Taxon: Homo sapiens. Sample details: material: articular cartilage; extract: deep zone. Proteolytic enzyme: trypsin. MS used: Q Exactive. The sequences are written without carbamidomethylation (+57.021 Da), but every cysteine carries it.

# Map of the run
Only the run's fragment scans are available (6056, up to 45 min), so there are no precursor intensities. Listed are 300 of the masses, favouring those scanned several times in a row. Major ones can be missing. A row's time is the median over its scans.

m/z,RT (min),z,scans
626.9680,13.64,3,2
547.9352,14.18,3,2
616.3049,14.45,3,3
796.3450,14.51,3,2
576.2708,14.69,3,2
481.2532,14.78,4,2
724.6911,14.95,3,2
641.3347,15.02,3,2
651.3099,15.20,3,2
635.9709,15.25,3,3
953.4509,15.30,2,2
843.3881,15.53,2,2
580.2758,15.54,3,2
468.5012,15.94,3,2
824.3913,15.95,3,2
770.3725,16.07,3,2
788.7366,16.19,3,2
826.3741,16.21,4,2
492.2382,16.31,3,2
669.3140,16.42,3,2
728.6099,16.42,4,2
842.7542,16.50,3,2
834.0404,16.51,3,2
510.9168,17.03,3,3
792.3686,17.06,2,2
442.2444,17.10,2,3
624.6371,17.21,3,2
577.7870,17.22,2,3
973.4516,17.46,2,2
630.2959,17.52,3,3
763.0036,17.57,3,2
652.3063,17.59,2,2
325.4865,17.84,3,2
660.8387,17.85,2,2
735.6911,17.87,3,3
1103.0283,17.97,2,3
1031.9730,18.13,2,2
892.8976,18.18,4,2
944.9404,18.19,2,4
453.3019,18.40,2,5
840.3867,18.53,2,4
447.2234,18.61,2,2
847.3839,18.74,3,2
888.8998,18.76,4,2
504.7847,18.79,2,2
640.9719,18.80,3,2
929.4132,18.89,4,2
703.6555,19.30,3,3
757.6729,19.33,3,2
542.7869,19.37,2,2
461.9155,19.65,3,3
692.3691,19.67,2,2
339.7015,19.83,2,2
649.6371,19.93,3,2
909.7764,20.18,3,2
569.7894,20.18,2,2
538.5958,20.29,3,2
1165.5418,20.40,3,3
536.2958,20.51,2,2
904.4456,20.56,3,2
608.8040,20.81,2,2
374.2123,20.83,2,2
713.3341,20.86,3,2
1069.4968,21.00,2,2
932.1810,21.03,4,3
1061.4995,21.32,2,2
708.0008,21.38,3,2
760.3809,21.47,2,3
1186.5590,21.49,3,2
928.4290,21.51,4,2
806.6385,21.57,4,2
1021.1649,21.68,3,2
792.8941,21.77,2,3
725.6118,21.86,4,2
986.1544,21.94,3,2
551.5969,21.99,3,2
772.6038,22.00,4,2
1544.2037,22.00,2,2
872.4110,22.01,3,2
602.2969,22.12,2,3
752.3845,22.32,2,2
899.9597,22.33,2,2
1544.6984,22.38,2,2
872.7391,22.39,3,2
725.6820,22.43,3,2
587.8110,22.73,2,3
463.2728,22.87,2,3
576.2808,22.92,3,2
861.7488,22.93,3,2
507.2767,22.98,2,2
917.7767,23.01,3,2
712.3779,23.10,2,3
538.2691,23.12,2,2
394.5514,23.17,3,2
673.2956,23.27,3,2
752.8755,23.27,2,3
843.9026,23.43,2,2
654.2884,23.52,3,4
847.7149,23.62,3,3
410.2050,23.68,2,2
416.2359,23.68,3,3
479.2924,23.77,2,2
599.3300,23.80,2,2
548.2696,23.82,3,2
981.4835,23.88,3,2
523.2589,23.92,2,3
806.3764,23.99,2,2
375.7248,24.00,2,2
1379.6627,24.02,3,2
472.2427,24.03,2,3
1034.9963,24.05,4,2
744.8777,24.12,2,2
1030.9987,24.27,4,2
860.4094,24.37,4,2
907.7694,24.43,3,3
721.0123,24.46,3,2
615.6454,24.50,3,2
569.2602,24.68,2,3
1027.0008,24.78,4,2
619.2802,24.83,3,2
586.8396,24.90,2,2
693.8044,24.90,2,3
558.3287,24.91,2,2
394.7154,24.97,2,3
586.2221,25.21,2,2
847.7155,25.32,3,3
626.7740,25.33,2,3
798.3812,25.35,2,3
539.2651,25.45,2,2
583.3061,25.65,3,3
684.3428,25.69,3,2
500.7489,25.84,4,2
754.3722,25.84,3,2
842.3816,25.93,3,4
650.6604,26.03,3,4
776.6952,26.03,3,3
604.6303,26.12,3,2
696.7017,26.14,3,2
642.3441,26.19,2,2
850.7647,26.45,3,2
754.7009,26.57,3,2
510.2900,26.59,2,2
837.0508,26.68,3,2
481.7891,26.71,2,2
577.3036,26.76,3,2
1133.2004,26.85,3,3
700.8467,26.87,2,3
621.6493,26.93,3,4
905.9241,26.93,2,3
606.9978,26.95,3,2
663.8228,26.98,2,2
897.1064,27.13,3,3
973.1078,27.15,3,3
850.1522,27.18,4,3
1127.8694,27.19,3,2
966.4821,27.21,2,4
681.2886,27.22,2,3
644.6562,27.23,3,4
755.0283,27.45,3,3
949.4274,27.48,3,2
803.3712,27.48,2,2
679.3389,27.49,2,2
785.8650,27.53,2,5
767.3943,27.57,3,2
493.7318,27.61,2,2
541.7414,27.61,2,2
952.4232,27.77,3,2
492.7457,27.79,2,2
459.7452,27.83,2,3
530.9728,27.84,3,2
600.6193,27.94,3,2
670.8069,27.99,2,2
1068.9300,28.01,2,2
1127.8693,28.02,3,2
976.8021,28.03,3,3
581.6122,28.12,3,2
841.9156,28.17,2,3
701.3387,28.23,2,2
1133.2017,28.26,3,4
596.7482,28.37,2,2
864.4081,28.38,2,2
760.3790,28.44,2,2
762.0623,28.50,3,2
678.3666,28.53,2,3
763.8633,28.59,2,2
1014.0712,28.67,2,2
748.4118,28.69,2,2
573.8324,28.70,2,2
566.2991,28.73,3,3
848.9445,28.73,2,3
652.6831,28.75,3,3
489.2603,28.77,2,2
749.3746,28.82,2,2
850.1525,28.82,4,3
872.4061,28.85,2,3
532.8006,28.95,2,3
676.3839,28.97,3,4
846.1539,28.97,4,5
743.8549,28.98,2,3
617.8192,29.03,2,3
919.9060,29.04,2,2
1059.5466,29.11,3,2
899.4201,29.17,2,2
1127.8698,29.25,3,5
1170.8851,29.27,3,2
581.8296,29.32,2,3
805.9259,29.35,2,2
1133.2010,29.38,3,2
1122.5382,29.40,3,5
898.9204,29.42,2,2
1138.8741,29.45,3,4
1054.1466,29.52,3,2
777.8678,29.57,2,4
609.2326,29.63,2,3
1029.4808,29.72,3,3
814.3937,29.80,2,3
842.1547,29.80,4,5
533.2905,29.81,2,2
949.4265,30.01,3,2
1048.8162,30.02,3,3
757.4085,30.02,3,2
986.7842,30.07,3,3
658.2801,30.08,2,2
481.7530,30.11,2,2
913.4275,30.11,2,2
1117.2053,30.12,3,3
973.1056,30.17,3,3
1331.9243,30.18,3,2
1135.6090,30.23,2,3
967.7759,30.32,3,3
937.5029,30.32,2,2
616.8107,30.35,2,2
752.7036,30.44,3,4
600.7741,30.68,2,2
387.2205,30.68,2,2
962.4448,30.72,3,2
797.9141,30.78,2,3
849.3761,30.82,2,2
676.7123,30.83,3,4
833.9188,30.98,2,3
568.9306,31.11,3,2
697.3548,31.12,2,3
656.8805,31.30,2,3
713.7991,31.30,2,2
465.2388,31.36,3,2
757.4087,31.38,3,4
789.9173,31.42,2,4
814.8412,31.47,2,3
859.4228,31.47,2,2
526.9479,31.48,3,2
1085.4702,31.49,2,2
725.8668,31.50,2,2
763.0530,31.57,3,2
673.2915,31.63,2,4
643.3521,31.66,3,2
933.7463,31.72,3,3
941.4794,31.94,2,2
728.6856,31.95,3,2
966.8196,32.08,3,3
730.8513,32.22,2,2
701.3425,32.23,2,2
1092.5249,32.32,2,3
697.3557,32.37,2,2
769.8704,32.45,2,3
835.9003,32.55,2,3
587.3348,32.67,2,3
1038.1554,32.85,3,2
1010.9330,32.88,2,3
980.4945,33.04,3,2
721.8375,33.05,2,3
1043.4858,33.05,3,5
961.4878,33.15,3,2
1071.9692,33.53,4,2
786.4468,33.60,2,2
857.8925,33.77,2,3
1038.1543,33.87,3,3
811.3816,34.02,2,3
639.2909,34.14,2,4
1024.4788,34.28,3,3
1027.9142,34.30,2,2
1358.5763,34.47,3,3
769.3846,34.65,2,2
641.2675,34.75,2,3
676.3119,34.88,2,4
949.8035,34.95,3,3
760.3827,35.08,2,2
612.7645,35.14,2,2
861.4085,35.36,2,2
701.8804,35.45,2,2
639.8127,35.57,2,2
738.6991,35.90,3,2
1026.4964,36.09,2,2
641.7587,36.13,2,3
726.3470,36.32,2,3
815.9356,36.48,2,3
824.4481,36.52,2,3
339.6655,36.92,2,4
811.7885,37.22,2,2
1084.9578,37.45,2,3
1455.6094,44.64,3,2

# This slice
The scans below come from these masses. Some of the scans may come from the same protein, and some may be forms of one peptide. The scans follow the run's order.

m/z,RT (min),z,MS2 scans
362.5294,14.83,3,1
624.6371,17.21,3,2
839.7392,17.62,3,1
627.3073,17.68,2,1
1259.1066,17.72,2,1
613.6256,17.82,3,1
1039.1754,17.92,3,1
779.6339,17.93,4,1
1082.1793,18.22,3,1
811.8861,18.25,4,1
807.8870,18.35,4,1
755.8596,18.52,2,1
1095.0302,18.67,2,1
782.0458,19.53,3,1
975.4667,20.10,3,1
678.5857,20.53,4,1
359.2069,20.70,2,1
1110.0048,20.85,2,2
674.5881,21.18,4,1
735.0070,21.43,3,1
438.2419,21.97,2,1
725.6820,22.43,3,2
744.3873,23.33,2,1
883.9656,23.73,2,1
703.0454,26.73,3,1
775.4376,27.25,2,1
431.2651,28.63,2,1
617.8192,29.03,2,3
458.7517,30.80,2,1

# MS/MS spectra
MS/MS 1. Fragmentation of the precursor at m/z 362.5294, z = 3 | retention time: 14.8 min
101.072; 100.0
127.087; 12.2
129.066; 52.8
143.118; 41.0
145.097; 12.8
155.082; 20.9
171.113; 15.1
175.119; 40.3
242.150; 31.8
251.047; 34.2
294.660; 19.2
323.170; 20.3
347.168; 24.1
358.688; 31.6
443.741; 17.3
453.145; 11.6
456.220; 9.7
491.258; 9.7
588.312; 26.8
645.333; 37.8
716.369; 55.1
Interpretation: GAAGIAGP[Oxidation]KGDR
Estimated confidence: likely, 70%
Annotated peaks:
175.119 y1+
347.168 y3+
588.312 y5+
294.660 y5++
645.333 y6+
323.170 y6++
716.369 y7+
358.688 y7++
443.741 y9++
129.066 b2+
101.072 a2+
143.118 internal-GI-CO
171.113 internal-GI
242.150 internal-P[Oxidation]K

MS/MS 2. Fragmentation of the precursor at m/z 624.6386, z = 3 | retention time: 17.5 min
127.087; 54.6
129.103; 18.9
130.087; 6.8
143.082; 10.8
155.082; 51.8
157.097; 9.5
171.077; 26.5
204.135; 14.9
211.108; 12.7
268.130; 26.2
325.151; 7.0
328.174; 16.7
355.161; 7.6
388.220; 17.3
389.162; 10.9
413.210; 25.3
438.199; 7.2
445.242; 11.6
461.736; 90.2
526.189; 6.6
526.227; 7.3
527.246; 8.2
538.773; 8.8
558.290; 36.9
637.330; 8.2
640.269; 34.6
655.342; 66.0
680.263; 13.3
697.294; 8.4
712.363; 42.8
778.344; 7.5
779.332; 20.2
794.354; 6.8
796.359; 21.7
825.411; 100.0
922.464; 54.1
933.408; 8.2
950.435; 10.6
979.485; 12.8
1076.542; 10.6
Interpretation: VGPP[Oxidation]GSNGNPGPP[Oxidation]GPP[Oxidation]GPSGK
Estimated confidence: likely, 70%
Annotated peaks:
204.135 y2+
388.220 y4+
445.242 y5+
558.290 y6+
655.342 y7+
328.174 y7++
712.363 y8+
825.411 y9+
413.210 y9++
922.464 y10+
461.736 y10++
979.485 y11+
1076.542 y12+
538.773 y12++
157.097 b2+
796.359 b9+
950.435 b11+
130.087 y1-NH3+
637.330 y7-H2O+
778.344 b9-H2O+
779.332 b9-NH3+
933.408 b11-NH3+
129.103 a2+
127.087 internal-GP-CO
143.082 internal-P[Oxidation]G-CO
155.082 internal-GP
171.077 internal-P[Oxidation]G
211.108 internal-PP[Oxidation]
268.130 internal-GPP[Oxidation]
325.151 internal-GPP[Oxidation]G
355.161 internal-PP[Oxidation]GS
438.199 internal-P[Oxidation]GPP[Oxidation]G
526.227 internal-PP[Oxidation]GSNG

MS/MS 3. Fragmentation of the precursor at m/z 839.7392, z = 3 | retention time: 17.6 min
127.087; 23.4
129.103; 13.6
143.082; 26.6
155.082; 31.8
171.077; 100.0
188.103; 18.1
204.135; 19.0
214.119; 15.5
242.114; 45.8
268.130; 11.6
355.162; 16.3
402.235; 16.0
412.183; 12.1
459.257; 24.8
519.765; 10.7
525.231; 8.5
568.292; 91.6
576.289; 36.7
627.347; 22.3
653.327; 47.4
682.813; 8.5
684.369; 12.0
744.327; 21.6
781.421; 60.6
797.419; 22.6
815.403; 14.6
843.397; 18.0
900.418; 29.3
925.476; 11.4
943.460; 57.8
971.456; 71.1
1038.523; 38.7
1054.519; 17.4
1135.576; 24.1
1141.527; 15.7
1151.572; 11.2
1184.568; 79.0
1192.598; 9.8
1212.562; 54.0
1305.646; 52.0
Interpretation: GDRGETGAVGAP[Oxidation]GAP[Oxidation]GPP[Oxidation]GSPGPAGPTGK
Estimated confidence: likely, 70%
Annotated peaks:
204.135 y2+
402.235 y4+
459.257 y5+
627.347 y7+
684.369 y8+
781.421 y9+
925.476 y11+
1038.523 y12+
519.765 y12++
1135.576 y13+
568.292 y13++
1192.598 y14+
1305.646 y15+
653.327 y15++
744.327 b8+
843.397 b9+
900.418 b10+
971.456 b11+
1141.527 b13+
1212.562 b14+
129.103 y1-H2O+
682.813 b16-H2O++
815.403 a9+
943.460 a11+
1184.568 a14+
127.087 internal-GP-CO
143.082 internal-P[Oxidation]G-CO
155.082 internal-GP
171.077 internal-P[Oxidation]G
242.114 internal-GAP[Oxidation]
268.130 internal-P[Oxidation]GP
355.162 internal-P[Oxidation]GAP[Oxidation]
412.183 internal-P[Oxidation]GAP[Oxidation]G
525.231 internal-P[Oxidation]GPP[Oxidation]GS

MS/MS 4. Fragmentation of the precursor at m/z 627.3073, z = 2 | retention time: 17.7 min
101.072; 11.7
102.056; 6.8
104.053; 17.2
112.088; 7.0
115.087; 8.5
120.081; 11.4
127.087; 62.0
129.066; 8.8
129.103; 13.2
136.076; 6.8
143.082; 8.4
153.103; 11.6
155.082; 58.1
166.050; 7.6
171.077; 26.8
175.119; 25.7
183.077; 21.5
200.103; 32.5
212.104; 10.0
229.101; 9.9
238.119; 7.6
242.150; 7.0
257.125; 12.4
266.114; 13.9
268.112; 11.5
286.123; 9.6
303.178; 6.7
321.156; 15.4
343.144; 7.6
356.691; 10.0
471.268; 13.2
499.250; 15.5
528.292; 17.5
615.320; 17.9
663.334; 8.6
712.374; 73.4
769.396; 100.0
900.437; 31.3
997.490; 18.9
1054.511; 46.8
Interpretation: AQGPMGPSGPAGAR
Estimated confidence: confident, 99%
Annotated peaks:
175.119 y1+
303.178 y3+
471.268 y5+
528.292 y6+
615.320 y7+
712.374 y8+
356.691 y8++
769.396 y9+
900.437 y10+
997.490 y11+
499.250 y11++
1054.511 y12+
200.103 b2+
257.125 b3+
183.077 b2-NH3+
127.087 internal-GP-CO
129.066 internal-AG
155.082 internal-GP
229.101 internal-PM
286.123 internal-GPM
343.144 internal-GPMG
101.072 immonium Q
104.053 immonium M
112.088 immonium R-NH3

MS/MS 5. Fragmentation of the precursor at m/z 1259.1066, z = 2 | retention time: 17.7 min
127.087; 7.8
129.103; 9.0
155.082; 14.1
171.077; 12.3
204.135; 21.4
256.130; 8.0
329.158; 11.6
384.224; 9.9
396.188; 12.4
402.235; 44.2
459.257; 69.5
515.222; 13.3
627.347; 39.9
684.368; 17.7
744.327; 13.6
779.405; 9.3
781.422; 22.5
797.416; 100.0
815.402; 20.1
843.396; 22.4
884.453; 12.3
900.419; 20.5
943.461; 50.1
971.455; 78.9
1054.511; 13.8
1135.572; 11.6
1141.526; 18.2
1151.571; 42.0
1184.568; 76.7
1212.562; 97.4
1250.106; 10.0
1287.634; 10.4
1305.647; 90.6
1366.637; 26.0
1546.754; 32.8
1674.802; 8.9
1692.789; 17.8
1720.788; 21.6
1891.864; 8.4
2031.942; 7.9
Interpretation: GDRGETGAVGAP[Oxidation]GAPGPP[Oxidation]GSP[Oxidation]GPAGPTGK
Estimated confidence: likely, 70%
Annotated peaks:
204.135 y2+
402.235 y4+
459.257 y5+
627.347 y7+
684.368 y8+
797.416 y9+
884.453 y10+
1054.511 y12+
1151.571 y13+
1305.647 y15+
1546.754 y18+
1674.802 y20+
329.158 b3+
515.222 b5+
744.327 b8+
843.396 b9+
900.419 b10+
971.455 b11+
1141.526 b13+
1212.562 b14+
1366.637 b16+
1720.788 b20+
129.103 y1-H2O+
384.224 y4-H2O+
779.405 y9-H2O+
1287.634 y15-H2O+
815.402 a9+
943.461 a11+
1184.568 a14+
1692.789 a20+
1250.106 parent-H2O++
127.087 internal-PG-CO
155.082 internal-PG
171.077 internal-P[Oxidation]G
256.130 internal-GPT
396.188 internal-P[Oxidation]GAPG

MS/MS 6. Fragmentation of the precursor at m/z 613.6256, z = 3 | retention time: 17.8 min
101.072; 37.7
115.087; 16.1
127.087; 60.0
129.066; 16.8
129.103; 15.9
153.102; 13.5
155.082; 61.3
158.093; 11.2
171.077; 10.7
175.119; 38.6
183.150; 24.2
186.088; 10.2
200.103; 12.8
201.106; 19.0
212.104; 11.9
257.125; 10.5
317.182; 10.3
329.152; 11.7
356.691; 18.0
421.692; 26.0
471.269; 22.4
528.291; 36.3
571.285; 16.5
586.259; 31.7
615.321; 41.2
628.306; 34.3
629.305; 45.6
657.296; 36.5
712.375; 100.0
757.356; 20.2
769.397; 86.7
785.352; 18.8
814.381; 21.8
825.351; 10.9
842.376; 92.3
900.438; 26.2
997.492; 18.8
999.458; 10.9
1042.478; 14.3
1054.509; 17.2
Against scan 4, the neutral mass is about 585.25 Da heavier. The peaks in common include scan 4's y6+, y7+, y8+, y8++, y9+, y10+, y11+ and y12+. Moved by the same mass: scan 4's b2+ to 785.352 (b8+ here), b3+ to 842.376 (b9+ here).
Interpretation: DRGEAGAQGPMGPSGPAGAR
Estimated confidence: confident, 99%
Annotated peaks:
175.119 y1+
471.269 y5+
528.291 y6+
615.321 y7+
712.375 y8+
356.691 y8++
769.397 y9+
900.438 y10+
997.492 y11+
1054.509 y12+
586.259 b6+
657.296 b7+
785.352 b8+
842.376 b9+
421.692 b9++
158.093 y1-NH3+
825.351 b9-NH3+
629.305 a7+
757.356 a8+
814.381 a9+
127.087 internal-GP-CO
129.066 internal-AG
155.082 internal-GP
186.088 internal-QG
200.103 internal-AQ
257.125 internal-GAQ
101.072 immonium Q

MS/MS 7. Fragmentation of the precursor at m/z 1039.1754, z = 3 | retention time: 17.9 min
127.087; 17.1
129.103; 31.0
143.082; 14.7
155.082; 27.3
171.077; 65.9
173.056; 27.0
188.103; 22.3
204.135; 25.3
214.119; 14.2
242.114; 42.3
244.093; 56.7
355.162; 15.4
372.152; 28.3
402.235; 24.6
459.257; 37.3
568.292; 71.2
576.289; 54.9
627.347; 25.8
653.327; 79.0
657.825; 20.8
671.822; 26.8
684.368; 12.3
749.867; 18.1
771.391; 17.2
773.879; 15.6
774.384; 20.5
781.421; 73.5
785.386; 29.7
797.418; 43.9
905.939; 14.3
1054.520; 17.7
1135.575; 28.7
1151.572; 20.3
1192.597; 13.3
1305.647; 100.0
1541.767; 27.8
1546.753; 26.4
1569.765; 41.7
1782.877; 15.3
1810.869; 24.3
Interpretation: DGAAGVKGDRGETGAVGAP[Oxidation]GAPGPP[Oxidation]GSP[Oxidation]GPAGPTGK
Estimated confidence: unlikely, 20%
Alternative assignments: DGAAGVKGDRGETGAVGAP[Oxidation]GAP[Oxidation]GPP[Oxidation]GSPGPAGPTGK, unlikely, 10%; DGAAGVKGDRGETGAVGAP[Oxidation]GAP[Oxidation]GPPGSP[Oxidation]GPAGPTGK, unlikely, 10%
Annotated peaks for the first candidate:
204.135 y2+
402.235 y4+
459.257 y5+
627.347 y7+
684.368 y8+
797.418 y9+
1054.520 y12+
1151.572 y13+
576.289 y13++
1305.647 y15+
653.327 y15++
1546.753 y18+
773.879 y18++
173.056 b2+
244.093 b3+
372.152 b5+
671.822 b15++
749.867 b17++
1569.765 b18+
785.386 b18++
1810.869 b21+
905.939 b21++
129.103 y1-H2O+
1541.767 a18+
1782.877 a21+
127.087 internal-PG-CO
143.082 internal-AA
155.082 internal-PG
171.077 internal-P[Oxidation]G
242.114 internal-GAP[Oxidation]
355.162 internal-PP[Oxidation]GS
774.384 y18++ isotope

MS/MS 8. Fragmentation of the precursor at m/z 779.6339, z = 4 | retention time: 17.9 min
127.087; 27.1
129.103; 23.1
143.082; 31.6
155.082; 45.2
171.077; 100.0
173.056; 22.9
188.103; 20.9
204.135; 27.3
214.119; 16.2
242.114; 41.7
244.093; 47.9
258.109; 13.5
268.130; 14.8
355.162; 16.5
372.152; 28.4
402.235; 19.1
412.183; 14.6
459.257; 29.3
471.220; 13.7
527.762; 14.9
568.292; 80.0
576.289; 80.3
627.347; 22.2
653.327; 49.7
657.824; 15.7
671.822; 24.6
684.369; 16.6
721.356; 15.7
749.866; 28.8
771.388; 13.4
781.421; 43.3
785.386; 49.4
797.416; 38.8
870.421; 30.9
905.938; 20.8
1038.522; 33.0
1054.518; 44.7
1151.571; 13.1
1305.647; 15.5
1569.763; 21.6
Interpretation: DGAAGVKGDRGETGAVGAP[Oxidation]GAPGPP[Oxidation]GSP[Oxidation]GPAGPTGK
Estimated confidence: likely, 70%
Annotated peaks:
204.135 y2+
402.235 y4+
459.257 y5+
627.347 y7+
684.369 y8+
797.416 y9+
1054.518 y12+
527.762 y12++
1151.571 y13+
576.289 y13++
1305.647 y15+
653.327 y15++
173.056 b2+
244.093 b3+
372.152 b5+
471.220 b6+
671.822 b15++
721.356 b16++
749.866 b17++
1569.763 b18+
785.386 b18++
870.421 b20++
905.938 b21++
129.103 y1-H2O+
127.087 internal-PG-CO
143.082 internal-AA
155.082 internal-PG
171.077 internal-P[Oxidation]G
242.114 internal-GAP[Oxidation]
258.109 internal-P[Oxidation]GS
268.130 internal-GPP[Oxidation]
355.162 internal-PP[Oxidation]GS

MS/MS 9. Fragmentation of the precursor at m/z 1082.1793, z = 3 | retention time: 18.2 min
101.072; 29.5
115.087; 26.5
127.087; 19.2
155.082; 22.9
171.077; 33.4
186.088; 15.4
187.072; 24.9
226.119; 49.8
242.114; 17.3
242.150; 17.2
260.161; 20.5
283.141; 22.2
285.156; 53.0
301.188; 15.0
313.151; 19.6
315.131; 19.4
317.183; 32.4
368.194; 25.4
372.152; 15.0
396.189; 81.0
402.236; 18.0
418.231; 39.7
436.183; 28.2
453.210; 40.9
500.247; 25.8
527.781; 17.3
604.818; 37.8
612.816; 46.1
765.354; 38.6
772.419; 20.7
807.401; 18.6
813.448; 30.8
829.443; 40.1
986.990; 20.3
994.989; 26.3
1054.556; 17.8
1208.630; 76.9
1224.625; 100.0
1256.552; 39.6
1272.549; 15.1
Interpretation: GEQGEAGQKGDAGAP[Oxidation]GPQGPSGAP[Oxidation]GPQGPTGVTGP[Oxidation]K
Estimated confidence: unlikely, 25%
Annotated peaks:
260.161 y2+
317.183 y3+
418.231 y4+
772.419 y8+
829.443 y9+
1054.556 y11+
527.781 y11++
1224.625 y13+
612.816 y13++
994.989 y22++
187.072 b2+
315.131 b3+
372.152 b4+
1256.552 b14+
242.150 y2-H2O+
242.114 internal-GAP[Oxidation]
283.141 internal-GPQ
313.151 internal-AGAP[Oxidation]
396.189 internal-P[Oxidation]GPQ
453.210 internal-P[Oxidation]GPQG
101.072 immonium Q

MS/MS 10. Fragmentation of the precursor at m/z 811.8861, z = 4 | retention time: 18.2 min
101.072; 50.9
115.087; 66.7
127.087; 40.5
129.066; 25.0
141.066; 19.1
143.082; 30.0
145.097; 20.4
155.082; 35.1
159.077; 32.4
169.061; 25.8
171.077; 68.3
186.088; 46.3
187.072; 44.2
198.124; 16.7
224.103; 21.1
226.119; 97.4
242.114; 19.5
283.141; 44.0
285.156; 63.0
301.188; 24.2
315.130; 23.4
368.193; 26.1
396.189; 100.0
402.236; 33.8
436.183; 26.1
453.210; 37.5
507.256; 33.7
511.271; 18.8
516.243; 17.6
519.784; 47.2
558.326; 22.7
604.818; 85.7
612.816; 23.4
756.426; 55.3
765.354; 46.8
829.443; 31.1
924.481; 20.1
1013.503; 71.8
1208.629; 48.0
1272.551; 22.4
Interpretation: unknown

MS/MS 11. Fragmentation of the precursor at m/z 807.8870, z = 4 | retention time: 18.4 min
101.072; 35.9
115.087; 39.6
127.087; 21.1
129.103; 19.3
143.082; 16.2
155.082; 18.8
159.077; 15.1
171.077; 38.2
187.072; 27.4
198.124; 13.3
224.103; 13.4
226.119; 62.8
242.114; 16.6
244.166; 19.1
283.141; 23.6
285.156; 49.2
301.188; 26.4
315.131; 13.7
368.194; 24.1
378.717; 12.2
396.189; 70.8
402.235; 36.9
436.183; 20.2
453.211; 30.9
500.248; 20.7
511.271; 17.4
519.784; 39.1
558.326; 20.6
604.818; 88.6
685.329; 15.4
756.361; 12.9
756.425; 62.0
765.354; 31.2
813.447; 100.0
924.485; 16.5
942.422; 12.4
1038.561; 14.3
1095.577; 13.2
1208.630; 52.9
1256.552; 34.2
Interpretation: GEQGEAGQKGDAGAP[Oxidation]GPQGPSGAP[Oxidation]GPQGPTGVTGPK
Estimated confidence: unlikely, 30%
Annotated peaks:
244.166 y2+
301.188 y3+
402.235 y4+
558.326 y6+
756.425 y8+
378.717 y8++
813.447 y9+
1038.561 y11+
519.784 y11++
1095.577 y12+
1208.630 y13+
604.818 y13++
187.072 b2+
315.131 b3+
942.422 b10+
1256.552 b14+
129.103 y1-H2O+
924.485 y10-NH3+
511.271 y11-NH3++
159.077 a2+
127.087 internal-GP-CO
143.082 internal-P[Oxidation]G-CO
155.082 internal-GP
171.077 internal-P[Oxidation]G
198.124 internal-PQ-CO
226.119 internal-PQ
242.114 internal-GAP[Oxidation]
283.141 internal-GPQ
396.189 internal-P[Oxidation]GPQ
453.211 internal-P[Oxidation]GPQG
101.072 immonium Q

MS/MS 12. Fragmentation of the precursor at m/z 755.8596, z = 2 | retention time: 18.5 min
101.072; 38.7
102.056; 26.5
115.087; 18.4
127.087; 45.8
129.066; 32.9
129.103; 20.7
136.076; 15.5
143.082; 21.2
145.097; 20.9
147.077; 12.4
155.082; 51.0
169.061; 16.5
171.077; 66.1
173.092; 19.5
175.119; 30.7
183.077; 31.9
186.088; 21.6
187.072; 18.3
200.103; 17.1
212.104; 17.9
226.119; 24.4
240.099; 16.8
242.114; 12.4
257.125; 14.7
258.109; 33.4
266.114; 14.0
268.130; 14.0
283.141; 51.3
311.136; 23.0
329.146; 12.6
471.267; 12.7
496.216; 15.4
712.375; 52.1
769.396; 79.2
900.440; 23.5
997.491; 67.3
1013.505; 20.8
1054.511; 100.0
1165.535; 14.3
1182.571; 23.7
Against scan 4, the neutral mass is about 257.10 Da heavier. Recurring here: scan 4's y1+, y5+, y8+, y9+, y10+, y11+ and y12+.
Interpretation: EAGAQGPMGPSGPAGAR
Estimated confidence: confident, 99%
Annotated peaks:
175.119 y1+
471.267 y5+
712.375 y8+
769.396 y9+
900.440 y10+
997.491 y11+
1054.511 y12+
1182.571 y13+
258.109 b3+
329.146 b4+
1165.535 y13-NH3+
183.077 b2-H2O+
240.099 b3-H2O+
311.136 b4-H2O+
496.216 b6-H2O+
102.056 a1+
173.092 a2+
127.087 internal-GP-CO
129.066 internal-AG
155.082 internal-GP
186.088 internal-QG
200.103 internal-AQ
226.119 internal-GPA
242.114 internal-GPS
257.125 internal-GAQ
283.141 internal-QGP
101.072 immonium Q

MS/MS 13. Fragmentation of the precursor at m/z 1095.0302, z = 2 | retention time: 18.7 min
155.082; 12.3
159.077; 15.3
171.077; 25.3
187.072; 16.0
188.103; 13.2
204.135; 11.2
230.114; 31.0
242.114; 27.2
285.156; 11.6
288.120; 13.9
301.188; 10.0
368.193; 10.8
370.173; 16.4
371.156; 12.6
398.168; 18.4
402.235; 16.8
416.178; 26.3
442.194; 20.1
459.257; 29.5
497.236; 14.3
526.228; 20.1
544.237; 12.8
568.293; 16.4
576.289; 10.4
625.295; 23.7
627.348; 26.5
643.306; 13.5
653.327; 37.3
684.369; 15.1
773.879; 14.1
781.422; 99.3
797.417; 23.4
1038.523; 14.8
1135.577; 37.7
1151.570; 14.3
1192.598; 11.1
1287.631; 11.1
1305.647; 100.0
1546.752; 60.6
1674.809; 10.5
Interpretation: GETGAVGAP[Oxidation]GAP[Oxidation]GPP[Oxidation]GSPGPAGPTGK
Estimated confidence: possible, 60%
Alternative assignments: GETGAVGAP[Oxidation]GAP[Oxidation]GPPGSP[Oxidation]GPAGPTGK, unlikely, 15%
Annotated peaks for the first candidate:
204.135 y2+
402.235 y4+
459.257 y5+
627.348 y7+
684.369 y8+
781.422 y9+
1038.523 y12+
1135.577 y13+
568.293 y13++
1192.598 y14+
1305.647 y15+
653.327 y15++
1546.752 y18+
773.879 y18++
1674.809 y20+
187.072 b2+
288.120 b3+
416.178 b5+
643.306 b8+
1287.631 y15-H2O+
398.168 b5-H2O+
497.236 b6-H2O+
625.295 b8-H2O+
159.077 a2+
155.082 internal-GP
171.077 internal-P[Oxidation]G
230.114 internal-TGA
242.114 internal-GAP[Oxidation]
285.156 internal-GAVG

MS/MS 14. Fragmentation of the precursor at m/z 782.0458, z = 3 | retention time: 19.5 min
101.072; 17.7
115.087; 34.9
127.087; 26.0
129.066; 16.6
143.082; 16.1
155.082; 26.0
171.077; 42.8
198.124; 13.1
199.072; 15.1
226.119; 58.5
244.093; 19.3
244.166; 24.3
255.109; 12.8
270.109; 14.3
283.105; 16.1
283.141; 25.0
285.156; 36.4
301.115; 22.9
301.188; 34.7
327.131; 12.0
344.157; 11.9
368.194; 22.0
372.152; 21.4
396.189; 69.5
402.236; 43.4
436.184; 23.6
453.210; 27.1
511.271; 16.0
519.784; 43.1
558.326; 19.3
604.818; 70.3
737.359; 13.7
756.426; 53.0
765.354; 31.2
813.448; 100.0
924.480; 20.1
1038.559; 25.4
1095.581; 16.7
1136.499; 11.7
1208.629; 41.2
Interpretation: GDAGAP[Oxidation]GPQGPSGAP[Oxidation]GPQGPTGVTGPK
Estimated confidence: unlikely, 30%
Annotated peaks:
244.166 y2+
301.188 y3+
402.236 y4+
558.326 y6+
756.426 y8+
813.448 y9+
1038.559 y11+
519.784 y11++
1095.581 y12+
1208.629 y13+
604.818 y13++
244.093 b3+
301.115 b4+
372.152 b5+
1136.499 b14+
924.480 y10-NH3+
511.271 y11-NH3++
283.105 b4-H2O+
344.157 a5+
127.087 internal-GP-CO
129.066 internal-AG
143.082 internal-P[Oxidation]G-CO
155.082 internal-GP
171.077 internal-P[Oxidation]G
198.124 internal-PQ-CO
226.119 internal-PQ
283.141 internal-GPQ
396.189 internal-P[Oxidation]GPQ
453.210 internal-P[Oxidation]GPQG
101.072 immonium Q

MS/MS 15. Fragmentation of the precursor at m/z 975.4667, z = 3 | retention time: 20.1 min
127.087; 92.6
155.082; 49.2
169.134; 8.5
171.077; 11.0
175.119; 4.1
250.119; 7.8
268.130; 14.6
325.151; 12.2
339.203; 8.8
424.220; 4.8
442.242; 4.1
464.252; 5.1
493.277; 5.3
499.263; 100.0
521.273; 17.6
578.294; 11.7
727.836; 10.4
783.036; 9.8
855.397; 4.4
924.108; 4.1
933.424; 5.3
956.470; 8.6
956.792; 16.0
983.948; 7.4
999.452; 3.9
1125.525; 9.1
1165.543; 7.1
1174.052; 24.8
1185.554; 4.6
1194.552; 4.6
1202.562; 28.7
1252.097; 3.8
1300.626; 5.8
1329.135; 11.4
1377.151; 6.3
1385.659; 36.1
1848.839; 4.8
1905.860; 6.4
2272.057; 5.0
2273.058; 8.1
Interpretation: GPP[Oxidation]GPVGPP[Oxidation]GLTGPAGEP[Oxidation]GREGSP[Oxidation]GADGPP[Oxidation]GR
Estimated confidence: unlikely, 35%
Annotated peaks:
175.119 y1+
442.242 y4+
499.263 y5+
855.397 y9+
999.452 y11+
727.836 y15++
933.424 y20++
983.948 y21++
1125.525 y24++
1174.052 y25++
1202.562 y26++
1252.097 y27++
1300.626 y28++
1329.135 y29++
1385.659 y30++
924.108 y30+++
155.082 b2+
268.130 b3+
325.151 b4+
521.273 b6+
578.294 b7+
1165.543 y25-NH3++
1377.151 y30-NH3++
250.119 b3-H2O+
127.087 a2+
493.277 a6+
171.077 internal-P[Oxidation]G
424.220 internal-P[Oxidation]GPVG
464.252 internal-PP[Oxidation]GPV

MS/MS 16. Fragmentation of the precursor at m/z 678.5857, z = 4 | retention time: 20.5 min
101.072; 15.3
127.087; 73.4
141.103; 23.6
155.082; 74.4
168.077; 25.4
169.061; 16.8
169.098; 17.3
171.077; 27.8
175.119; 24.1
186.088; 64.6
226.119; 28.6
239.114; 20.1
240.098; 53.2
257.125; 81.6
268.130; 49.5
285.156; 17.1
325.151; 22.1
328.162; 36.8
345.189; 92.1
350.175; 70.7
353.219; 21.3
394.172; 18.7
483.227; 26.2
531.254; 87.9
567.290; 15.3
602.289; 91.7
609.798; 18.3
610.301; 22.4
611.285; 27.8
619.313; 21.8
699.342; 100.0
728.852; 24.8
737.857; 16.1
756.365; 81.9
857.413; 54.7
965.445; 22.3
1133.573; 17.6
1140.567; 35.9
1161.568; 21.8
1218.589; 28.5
Interpretation: QGAPGASGDRGPP[Oxidation]GPVGPP[Oxidation]GLTGPAGEP[Oxidation]GR
Estimated confidence: unlikely, 30%
Alternative assignments: QGAP[Oxidation]GASGDRGPPGPVGPP[Oxidation]GLTGPAGEP[Oxidation]GR, unlikely, 5%
Annotated peaks for the first candidate:
175.119 y1+
345.189 y3+
531.254 y5+
602.289 y6+
699.342 y7+
350.175 y7++
756.365 y8+
857.413 y9+
1140.567 y12+
619.313 y13++
186.088 b2+
257.125 b3+
611.285 b14++
737.857 b17++
328.162 y3-NH3+
168.077 b2-H2O+
169.061 b2-NH3+
239.114 b3-H2O+
240.098 b3-NH3+
394.172 b5-NH3+
728.852 b17-H2O++
101.072 a1+
127.087 internal-PG-CO
141.103 internal-AP-CO
155.082 internal-PG
169.098 internal-AP
171.077 internal-P[Oxidation]G
226.119 internal-GAP
268.130 internal-GPP[Oxidation]
325.151 internal-GPP[Oxidation]G

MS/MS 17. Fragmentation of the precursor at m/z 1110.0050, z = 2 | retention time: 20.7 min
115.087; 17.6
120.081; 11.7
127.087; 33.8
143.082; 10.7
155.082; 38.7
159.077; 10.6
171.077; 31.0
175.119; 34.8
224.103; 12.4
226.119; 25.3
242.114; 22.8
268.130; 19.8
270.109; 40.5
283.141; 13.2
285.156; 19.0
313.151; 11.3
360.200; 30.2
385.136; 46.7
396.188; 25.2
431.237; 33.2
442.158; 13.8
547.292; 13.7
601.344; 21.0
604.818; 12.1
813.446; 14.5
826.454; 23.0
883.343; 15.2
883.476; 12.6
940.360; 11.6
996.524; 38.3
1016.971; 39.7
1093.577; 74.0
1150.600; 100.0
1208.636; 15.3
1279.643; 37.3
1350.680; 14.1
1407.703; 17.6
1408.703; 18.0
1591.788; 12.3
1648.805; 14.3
Interpretation: GEPGDDGPSGAEGPP[Oxidation]GPQGLAGQR
Estimated confidence: probable, 90%
Annotated peaks:
175.119 y1+
360.200 y3+
431.237 y4+
601.344 y6+
826.454 y8+
883.476 y9+
996.524 y10+
1093.577 y11+
1150.600 y12+
1279.643 y13+
1350.680 y14+
1407.703 y15+
1591.788 y17+
1648.805 y18+
1016.971 y22++
940.360 b11+
159.077 a2+
127.087 internal-PG-CO
143.082 internal-P[Oxidation]G-CO
155.082 internal-PG
171.077 internal-P[Oxidation]G
224.103 internal-GPS-H2O
226.119 internal-PQ
242.114 internal-GPS
268.130 internal-GPP[Oxidation]
270.109 internal-PGD
283.141 internal-GPQ
313.151 internal-PSGA
385.136 internal-PGDD
396.188 internal-P[Oxidation]GPQ
442.158 internal-PGDDG
1408.703 y15+ isotope

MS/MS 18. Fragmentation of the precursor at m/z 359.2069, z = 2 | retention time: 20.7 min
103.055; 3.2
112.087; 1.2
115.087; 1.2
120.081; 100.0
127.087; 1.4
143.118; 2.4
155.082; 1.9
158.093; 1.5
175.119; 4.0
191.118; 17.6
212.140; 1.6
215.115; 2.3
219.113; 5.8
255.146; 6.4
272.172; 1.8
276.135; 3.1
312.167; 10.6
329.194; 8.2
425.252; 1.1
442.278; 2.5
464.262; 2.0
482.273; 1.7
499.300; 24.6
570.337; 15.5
Interpretation: FAGLGPR
Estimated confidence: confident, 99%
Annotated peaks:
175.119 y1+
272.172 y2+
329.194 y3+
442.278 y4+
499.300 y5+
570.337 y6+
219.113 b2+
276.135 b3+
158.093 y1-NH3+
255.146 y2-NH3+
312.167 y3-NH3+
425.252 y4-NH3+
482.273 y5-NH3+
191.118 a2+
127.087 internal-GP-CO
155.082 internal-GP
112.087 immonium R-NH3
120.081 immonium F

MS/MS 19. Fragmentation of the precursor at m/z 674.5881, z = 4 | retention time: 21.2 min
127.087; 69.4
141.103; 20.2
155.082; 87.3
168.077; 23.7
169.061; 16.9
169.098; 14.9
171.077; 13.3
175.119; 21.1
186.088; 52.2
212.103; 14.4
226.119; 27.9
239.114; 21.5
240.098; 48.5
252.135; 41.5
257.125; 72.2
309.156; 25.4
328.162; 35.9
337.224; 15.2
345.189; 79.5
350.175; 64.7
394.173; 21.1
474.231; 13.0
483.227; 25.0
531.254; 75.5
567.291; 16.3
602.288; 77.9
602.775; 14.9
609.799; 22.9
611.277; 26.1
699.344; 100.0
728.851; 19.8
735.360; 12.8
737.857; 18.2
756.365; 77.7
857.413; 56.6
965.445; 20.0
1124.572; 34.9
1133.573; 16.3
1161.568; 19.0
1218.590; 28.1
Interpretation: QGAPGASGDRGPP[Oxidation]GPVGPPGLTGPAGEP[Oxidation]GR
Estimated confidence: unlikely, 30%
Annotated peaks:
175.119 y1+
345.189 y3+
474.231 y4+
531.254 y5+
602.288 y6+
699.344 y7+
350.175 y7++
756.365 y8+
857.413 y9+
1124.572 y12+
186.088 b2+
257.125 b3+
737.857 b17++
328.162 y3-NH3+
168.077 b2-H2O+
169.061 b2-NH3+
239.114 b3-H2O+
240.098 b3-NH3+
394.173 b5-NH3+
602.775 b14-NH3++
728.851 b17-H2O++
127.087 internal-PG-CO
141.103 internal-AP-CO
155.082 internal-PG
169.098 internal-AP
171.077 internal-P[Oxidation]G
226.119 internal-GAP
252.135 internal-GPP
309.156 internal-GPPG

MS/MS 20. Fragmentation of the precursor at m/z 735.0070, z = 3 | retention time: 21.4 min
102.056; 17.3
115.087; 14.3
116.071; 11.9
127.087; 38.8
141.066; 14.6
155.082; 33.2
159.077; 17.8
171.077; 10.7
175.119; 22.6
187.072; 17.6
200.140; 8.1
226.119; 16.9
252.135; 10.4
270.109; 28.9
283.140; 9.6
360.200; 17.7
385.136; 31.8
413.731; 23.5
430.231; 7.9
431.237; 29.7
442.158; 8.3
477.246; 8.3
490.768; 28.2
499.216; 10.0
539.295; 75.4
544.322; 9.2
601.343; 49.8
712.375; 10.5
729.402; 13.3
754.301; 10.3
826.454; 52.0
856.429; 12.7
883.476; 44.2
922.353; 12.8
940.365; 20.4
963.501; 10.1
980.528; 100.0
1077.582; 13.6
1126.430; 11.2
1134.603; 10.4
Compared with scan 17, the neutral mass is about 16.00 Da lighter. The peaks in common include scan 17's b11+, y1+, y3+, y4+, y6+, y8+ and y9+. Shifted by that mass: scan 17's y10+ to 980.528, y11+ to 1077.582, y12+ to 1134.603.
Interpretation: GEPGDDGPSGAEGPPGPQGLAGQR
Estimated confidence: confident, 99%
Annotated peaks:
175.119 y1+
360.200 y3+
431.237 y4+
544.322 y5+
601.343 y6+
729.402 y7+
826.454 y8+
413.731 y8++
883.476 y9+
980.528 y10+
490.768 y10++
1077.582 y11+
539.295 y11++
1134.603 y12+
187.072 b2+
940.365 b11+
1126.430 b13+
712.375 y7-NH3+
963.501 y10-NH3+
922.353 b11-H2O+
159.077 a2+
127.087 internal-PG-CO
155.082 internal-PG
226.119 internal-PQ
252.135 internal-GPP
270.109 internal-PGD
283.140 internal-GPQ
385.136 internal-PGDD
442.158 internal-PGDDG
477.246 internal-PPGPQ
499.216 internal-PSGAEG
102.056 immonium E

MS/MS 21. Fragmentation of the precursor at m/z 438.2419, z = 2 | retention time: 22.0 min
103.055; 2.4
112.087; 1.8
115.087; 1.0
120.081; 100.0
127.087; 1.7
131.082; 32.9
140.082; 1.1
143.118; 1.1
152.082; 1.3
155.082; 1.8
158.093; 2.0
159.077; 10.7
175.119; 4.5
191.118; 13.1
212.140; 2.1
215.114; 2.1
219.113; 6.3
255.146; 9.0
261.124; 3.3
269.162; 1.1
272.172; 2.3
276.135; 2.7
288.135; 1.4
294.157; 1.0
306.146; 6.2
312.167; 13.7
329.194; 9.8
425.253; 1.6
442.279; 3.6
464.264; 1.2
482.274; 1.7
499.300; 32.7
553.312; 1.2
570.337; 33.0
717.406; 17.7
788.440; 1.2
Compared with scan 18, the neutral mass is about 158.07 Da heavier. Shared peaks include that scan's y1+, y2+, y3+, y4+, y5+ and y6+.
Interpretation: SAFAGLGPR
Estimated confidence: confident, 99%
Annotated peaks:
175.119 y1+
272.172 y2+
329.194 y3+
442.279 y4+
499.300 y5+
570.337 y6+
717.406 y7+
788.440 y8+
159.077 b2+
306.146 b3+
158.093 y1-NH3+
255.146 y2-NH3+
312.167 y3-NH3+
425.253 y4-NH3+
482.274 y5-NH3+
553.312 y6-NH3+
288.135 b3-H2O+
131.082 a2+
127.087 internal-GP-CO
155.082 internal-GP
191.118 internal-AF-CO
219.113 internal-AF
276.135 internal-FAG
112.087 immonium R-NH3
120.081 immonium F

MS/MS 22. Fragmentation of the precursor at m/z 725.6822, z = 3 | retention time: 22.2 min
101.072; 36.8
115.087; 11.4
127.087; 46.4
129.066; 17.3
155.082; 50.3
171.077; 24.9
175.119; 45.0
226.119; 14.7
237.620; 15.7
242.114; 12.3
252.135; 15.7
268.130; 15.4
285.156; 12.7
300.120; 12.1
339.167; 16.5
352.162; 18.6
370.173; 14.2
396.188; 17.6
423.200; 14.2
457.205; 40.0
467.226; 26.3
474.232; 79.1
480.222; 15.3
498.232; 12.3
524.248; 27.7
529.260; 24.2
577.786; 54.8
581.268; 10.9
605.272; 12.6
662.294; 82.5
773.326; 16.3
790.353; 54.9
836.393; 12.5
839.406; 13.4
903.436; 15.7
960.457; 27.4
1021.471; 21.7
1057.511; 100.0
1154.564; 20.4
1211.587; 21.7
Interpretation: GASGPAGPP[Oxidation]GAQGPPGLQGMP[Oxidation]GER
Estimated confidence: likely, 65%
Annotated peaks:
175.119 y1+
474.232 y4+
237.620 y4++
605.272 y5+
662.294 y6+
790.353 y7+
903.436 y8+
960.457 y9+
1057.511 y10+
529.260 y10++
1154.564 y11+
577.786 y11++
1211.587 y12+
839.406 y17++
129.066 b2+
370.173 b5+
498.232 b7+
836.393 b11+
1021.471 b13+
457.205 y4-NH3+
773.326 y7-NH3+
352.162 b5-H2O+
423.200 b6-H2O+
480.222 b7-H2O+
101.072 a2+
127.087 internal-GP-CO
155.082 internal-GP
171.077 internal-P[Oxidation]G
226.119 internal-GPA
242.114 internal-SGP
252.135 internal-GPP
268.130 internal-GPP[Oxidation]
300.120 internal-P[Oxidation]GE
339.167 internal-AGPP[Oxidation]
467.226 internal-PP[Oxidation]GAQ
524.248 internal-PP[Oxidation]GAQG

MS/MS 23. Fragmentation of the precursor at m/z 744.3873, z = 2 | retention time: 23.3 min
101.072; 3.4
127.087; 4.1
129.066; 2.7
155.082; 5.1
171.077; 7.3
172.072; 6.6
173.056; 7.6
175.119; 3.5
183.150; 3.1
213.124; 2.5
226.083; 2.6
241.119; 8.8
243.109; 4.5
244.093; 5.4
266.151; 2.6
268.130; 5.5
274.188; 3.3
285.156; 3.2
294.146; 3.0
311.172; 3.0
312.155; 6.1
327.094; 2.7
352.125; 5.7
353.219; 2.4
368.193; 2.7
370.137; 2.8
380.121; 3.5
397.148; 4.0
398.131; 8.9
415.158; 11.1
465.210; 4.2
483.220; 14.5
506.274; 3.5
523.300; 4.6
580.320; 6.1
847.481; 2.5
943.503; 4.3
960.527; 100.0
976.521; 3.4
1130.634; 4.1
Interpretation: DGANGIP[Oxidation]GPIGPPGPR
Estimated confidence: probable, 90%
Annotated peaks:
175.119 y1+
523.300 y5+
580.320 y6+
847.481 y9+
960.527 y10+
1130.634 y12+
173.056 b2+
244.093 b3+
415.158 b5+
506.274 y5-NH3+
943.503 y10-NH3+
226.083 b3-H2O+
397.148 b5-H2O+
398.131 b5-NH3+
101.072 internal-GA-CO
127.087 internal-GP-CO
129.066 internal-GA
155.082 internal-GP
171.077 internal-P[Oxidation]G
172.072 internal-NG
243.109 internal-GAN
268.130 internal-P[Oxidation]GP
285.156 internal-NGI

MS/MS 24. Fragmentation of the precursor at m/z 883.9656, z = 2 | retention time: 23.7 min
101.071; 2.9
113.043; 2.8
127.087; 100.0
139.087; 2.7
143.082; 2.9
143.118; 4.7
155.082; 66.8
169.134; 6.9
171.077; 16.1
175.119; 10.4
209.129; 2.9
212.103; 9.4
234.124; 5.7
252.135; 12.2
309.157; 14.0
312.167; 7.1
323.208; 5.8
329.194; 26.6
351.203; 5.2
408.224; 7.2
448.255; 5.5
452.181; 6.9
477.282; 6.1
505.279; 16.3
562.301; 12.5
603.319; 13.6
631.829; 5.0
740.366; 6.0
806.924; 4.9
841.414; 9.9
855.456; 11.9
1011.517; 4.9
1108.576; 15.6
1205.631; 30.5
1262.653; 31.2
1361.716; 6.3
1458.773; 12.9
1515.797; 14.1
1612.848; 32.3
Interpretation: GPPGPVGPPGLTGPAGEPGR
Estimated confidence: confident, 99%
Annotated peaks:
175.119 y1+
329.194 y3+
740.366 y8+
841.414 y9+
1011.517 y11+
1108.576 y12+
1205.631 y13+
603.319 y13++
1262.653 y14+
631.829 y14++
1361.716 y15+
1458.773 y16+
1515.797 y17+
1612.848 y18+
806.924 y18++
855.456 y19++
155.082 b2+
252.135 b3+
309.157 b4+
505.279 b6+
562.301 b7+
312.167 y3-NH3+
234.124 b3-H2O+
127.087 a2+
477.282 a6+
351.203 internal-PGPV
408.224 internal-PGPVG
448.255 internal-PPGPV

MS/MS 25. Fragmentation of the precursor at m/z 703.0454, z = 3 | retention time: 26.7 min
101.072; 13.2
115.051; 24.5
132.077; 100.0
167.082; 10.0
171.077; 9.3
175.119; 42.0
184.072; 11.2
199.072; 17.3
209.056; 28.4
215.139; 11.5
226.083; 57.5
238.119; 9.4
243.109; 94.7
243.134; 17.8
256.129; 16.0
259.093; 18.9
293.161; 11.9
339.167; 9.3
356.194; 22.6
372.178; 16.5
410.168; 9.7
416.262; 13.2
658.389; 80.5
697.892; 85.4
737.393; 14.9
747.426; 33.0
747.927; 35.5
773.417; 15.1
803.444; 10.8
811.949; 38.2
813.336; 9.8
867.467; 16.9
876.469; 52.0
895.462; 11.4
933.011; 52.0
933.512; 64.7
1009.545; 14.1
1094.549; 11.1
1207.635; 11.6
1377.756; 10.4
Interpretation: NQLEEVPSALPRN[Deamidated]LEQLR
Estimated confidence: confident, 98%
Annotated peaks:
175.119 y1+
416.262 y3+
658.389 y5+
773.417 y6+
697.892 y12++
747.426 y13++
811.949 y14++
876.469 y15++
933.011 y16++
243.109 b2+
356.194 b3+
1009.545 y8-NH3+
1377.756 y12-NH3+
867.467 y15-H2O++
226.083 b2-NH3+
339.167 b3-NH3+
215.139 internal-LE-CO
238.119 internal-PSA-H2O
243.134 internal-LE
256.129 internal-PSA
259.093 internal-EE
372.178 internal-LEE
101.072 immonium Q
747.927 y13++ isotope
933.512 y16++ isotope

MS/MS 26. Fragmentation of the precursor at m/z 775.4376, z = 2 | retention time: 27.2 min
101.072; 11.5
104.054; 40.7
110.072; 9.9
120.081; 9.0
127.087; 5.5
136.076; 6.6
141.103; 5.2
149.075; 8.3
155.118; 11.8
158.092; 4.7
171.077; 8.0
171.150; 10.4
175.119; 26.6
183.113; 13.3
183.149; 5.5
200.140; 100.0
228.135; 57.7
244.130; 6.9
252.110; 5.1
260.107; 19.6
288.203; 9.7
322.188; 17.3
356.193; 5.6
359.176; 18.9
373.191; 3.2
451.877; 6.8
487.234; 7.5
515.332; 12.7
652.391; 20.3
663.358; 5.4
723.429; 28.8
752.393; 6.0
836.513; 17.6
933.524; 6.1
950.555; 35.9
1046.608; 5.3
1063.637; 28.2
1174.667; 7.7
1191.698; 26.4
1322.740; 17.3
Interpretation: NLMQLNLAHNILR
Estimated confidence: confident, 99%
Annotated peaks:
175.119 y1+
288.203 y2+
515.332 y4+
652.391 y5+
723.429 y6+
836.513 y7+
950.555 y8+
1063.637 y9+
1191.698 y10+
1322.740 y11+
228.135 b2+
359.176 b3+
487.234 b4+
158.092 y1-NH3+
933.524 y8-NH3+
1046.608 y9-NH3+
1174.667 y10-NH3+
200.140 a2+
252.110 internal-HN
260.107 internal-MQ
322.188 internal-LAH
356.193 internal-QLN
373.191 internal-LMQ
101.072 immonium Q
104.054 immonium M
110.072 immonium H

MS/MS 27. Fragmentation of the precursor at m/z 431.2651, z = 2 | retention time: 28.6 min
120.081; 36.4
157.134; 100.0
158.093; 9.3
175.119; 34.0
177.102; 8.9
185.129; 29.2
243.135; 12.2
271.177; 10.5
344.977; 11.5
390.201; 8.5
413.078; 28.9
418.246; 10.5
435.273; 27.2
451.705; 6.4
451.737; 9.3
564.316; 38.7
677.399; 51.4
Interpretation: ALLEFLR
Estimated confidence: probable, 95%
Annotated peaks:
175.119 y1+
435.273 y3+
564.316 y4+
677.399 y5+
185.129 b2+
158.093 y1-NH3+
271.177 y2-NH3+
418.246 y3-NH3+
157.134 a2+
243.135 internal-LE
390.201 internal-LEF
120.081 immonium F

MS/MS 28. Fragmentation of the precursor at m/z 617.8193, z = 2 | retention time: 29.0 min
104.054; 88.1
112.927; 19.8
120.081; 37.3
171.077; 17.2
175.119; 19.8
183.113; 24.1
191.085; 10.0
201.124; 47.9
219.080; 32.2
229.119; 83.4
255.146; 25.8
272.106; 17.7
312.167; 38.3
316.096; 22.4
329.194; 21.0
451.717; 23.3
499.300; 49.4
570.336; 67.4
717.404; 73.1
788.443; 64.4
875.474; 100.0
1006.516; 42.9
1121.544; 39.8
Relative to scan 21, this peptide measures about 359.15 Da heavier. The peaks in common include scan 21's y1+, y3+, y5+, y6+, y7+ and y8+.
Interpretation: IDMSAFAGLGPR
Estimated confidence: confident, 99%
Annotated peaks:
175.119 y1+
329.194 y3+
499.300 y5+
570.336 y6+
717.404 y7+
788.443 y8+
875.474 y9+
1006.516 y10+
1121.544 y11+
229.119 b2+
255.146 y2-NH3+
312.167 y3-NH3+
201.124 a2+
191.085 internal-MS-CO
219.080 internal-MS
104.054 immonium M
120.081 immonium F

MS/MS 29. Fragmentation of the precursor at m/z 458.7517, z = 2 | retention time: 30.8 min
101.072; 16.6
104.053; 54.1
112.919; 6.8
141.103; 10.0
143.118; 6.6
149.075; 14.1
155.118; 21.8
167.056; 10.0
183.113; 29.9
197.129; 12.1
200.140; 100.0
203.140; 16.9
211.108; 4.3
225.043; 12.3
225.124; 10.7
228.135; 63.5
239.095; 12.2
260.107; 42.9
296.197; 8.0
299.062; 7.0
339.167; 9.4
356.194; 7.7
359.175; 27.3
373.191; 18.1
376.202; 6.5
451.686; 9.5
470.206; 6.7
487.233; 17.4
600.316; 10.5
Relative to scan 26, this peptide measures about 633.37 Da lighter. The peaks in common include scan 26's b2+, b3+ and b4+. Shifted by that mass: that scan's y7+ to 203.140 (y2+ here).
Interpretation: NLMQLNLA
Estimated confidence: confident, 99%
Annotated peaks:
203.140 y2+
228.135 b2+
359.175 b3+
487.233 b4+
600.316 b5+
211.108 b2-NH3+
470.206 b4-NH3+
200.140 a2+
260.107 internal-MQ
356.194 internal-QLN
373.191 internal-LMQ
101.072 immonium Q
104.053 immonium M

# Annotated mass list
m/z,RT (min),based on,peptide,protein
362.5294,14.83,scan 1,GAAGIAGP[Oxidation]KGDR (uncertain),"COL2A1, if the peptide is right"
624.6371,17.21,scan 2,VGPP[Oxidation]GSNGNPGPP[Oxidation]GPP[Oxidation]GPSGK (uncertain),"COL2A1, if the peptide is right"
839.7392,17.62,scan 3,GDRGETGAVGAP[Oxidation]GAP[Oxidation]GPP[Oxidation]GSPGPAGPTGK (uncertain),"COL2A1, if the peptide is right"
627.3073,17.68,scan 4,AQGPMGPSGPAGAR,COL2A1
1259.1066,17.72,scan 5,GDRGETGAVGAP[Oxidation]GAPGPP[Oxidation]GSP[Oxidation]GPAGPTGK (uncertain),"COL2A1, if the peptide is right"
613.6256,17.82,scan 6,DRGEAGAQGPMGPSGPAGAR,COL2A1
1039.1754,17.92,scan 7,DGAAGVKGDRGETGAVGAP[Oxidation]GAPGPP[Oxidation]GSP[Oxidation]GPAGPTGK (only a guess),"COL2A1, if the peptide is right"
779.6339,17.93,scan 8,DGAAGVKGDRGETGAVGAP[Oxidation]GAPGPP[Oxidation]GSP[Oxidation]GPAGPTGK (uncertain),"COL2A1, if the peptide is right"
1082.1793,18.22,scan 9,GEQGEAGQKGDAGAP[Oxidation]GPQGPSGAP[Oxidation]GPQGPTGVTGP[Oxidation]K (only a guess),"COL2A1, if the peptide is right"
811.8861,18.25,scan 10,not assigned,-
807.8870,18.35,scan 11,GEQGEAGQKGDAGAP[Oxidation]GPQGPSGAP[Oxidation]GPQGPTGVTGPK (only a guess),"COL2A1, if the peptide is right"
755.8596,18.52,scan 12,EAGAQGPMGPSGPAGAR,COL2A1
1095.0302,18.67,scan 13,GETGAVGAP[Oxidation]GAP[Oxidation]GPP[Oxidation]GSPGPAGPTGK (uncertain),"COL2A1, if the peptide is right"
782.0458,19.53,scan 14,GDAGAP[Oxidation]GPQGPSGAP[Oxidation]GPQGPTGVTGPK (only a guess),"COL2A1, if the peptide is right"
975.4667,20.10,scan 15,GPP[Oxidation]GPVGPP[Oxidation]GLTGPAGEP[Oxidation]GREGSP[Oxidation]GADGPP[Oxidation]GR (only a guess),"COL2A1, if the peptide is right"
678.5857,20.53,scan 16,QGAPGASGDRGPP[Oxidation]GPVGPP[Oxidation]GLTGPAGEP[Oxidation]GR (only a guess),"COL2A1, if the peptide is right"
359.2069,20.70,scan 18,FAGLGPR,COL2A1
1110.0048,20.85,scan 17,GEPGDDGPSGAEGPP[Oxidation]GPQGLAGQR,COL2A1
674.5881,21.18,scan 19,QGAPGASGDRGPP[Oxidation]GPVGPPGLTGPAGEP[Oxidation]GR (only a guess),"COL2A1, if the peptide is right"
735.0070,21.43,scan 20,GEPGDDGPSGAEGPPGPQGLAGQR,COL2A1
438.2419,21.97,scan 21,SAFAGLGPR,COL2A1
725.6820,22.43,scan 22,GASGPAGPP[Oxidation]GAQGPPGLQGMP[Oxidation]GER (uncertain),"COL2A1, if the peptide is right"
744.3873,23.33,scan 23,DGANGIP[Oxidation]GPIGPPGPR,COL2A1
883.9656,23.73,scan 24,GPPGPVGPPGLTGPAGEPGR,COL2A1
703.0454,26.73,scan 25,NQLEEVPSALPRN[Deamidated]LEQLR,PRELP
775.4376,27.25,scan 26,NLMQLNLAHNILR,PRELP
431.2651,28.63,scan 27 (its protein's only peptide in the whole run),ALLEFLR,HS3ST3A1 (or a close relative) (rests on one peptide)
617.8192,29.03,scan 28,IDMSAFAGLGPR,COL2A1
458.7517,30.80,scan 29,NLMQLNLA,PRELP

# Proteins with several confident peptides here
- Scans 4, 6, 12, 17, 18, 20, 21, 23, 24 and 28: 9 peptides of Collagen alpha-1(II) chain (COL2A1, P02458). These scans cover residues 957-980, 1017-1036, 1087-1106, 1175-1190 and 1218-1229 of its 1487 residues. Scans 1, 2, 3, 5, 7, 8, 9, 11, 13, 14, 15, 16, 19 and 22 may belong here too.
- Scans 25, 26 and 29: 3 peptides of Prolargin (PRELP, P51888). These scans cover residues 160-177 and 222-234 of its 382 residues.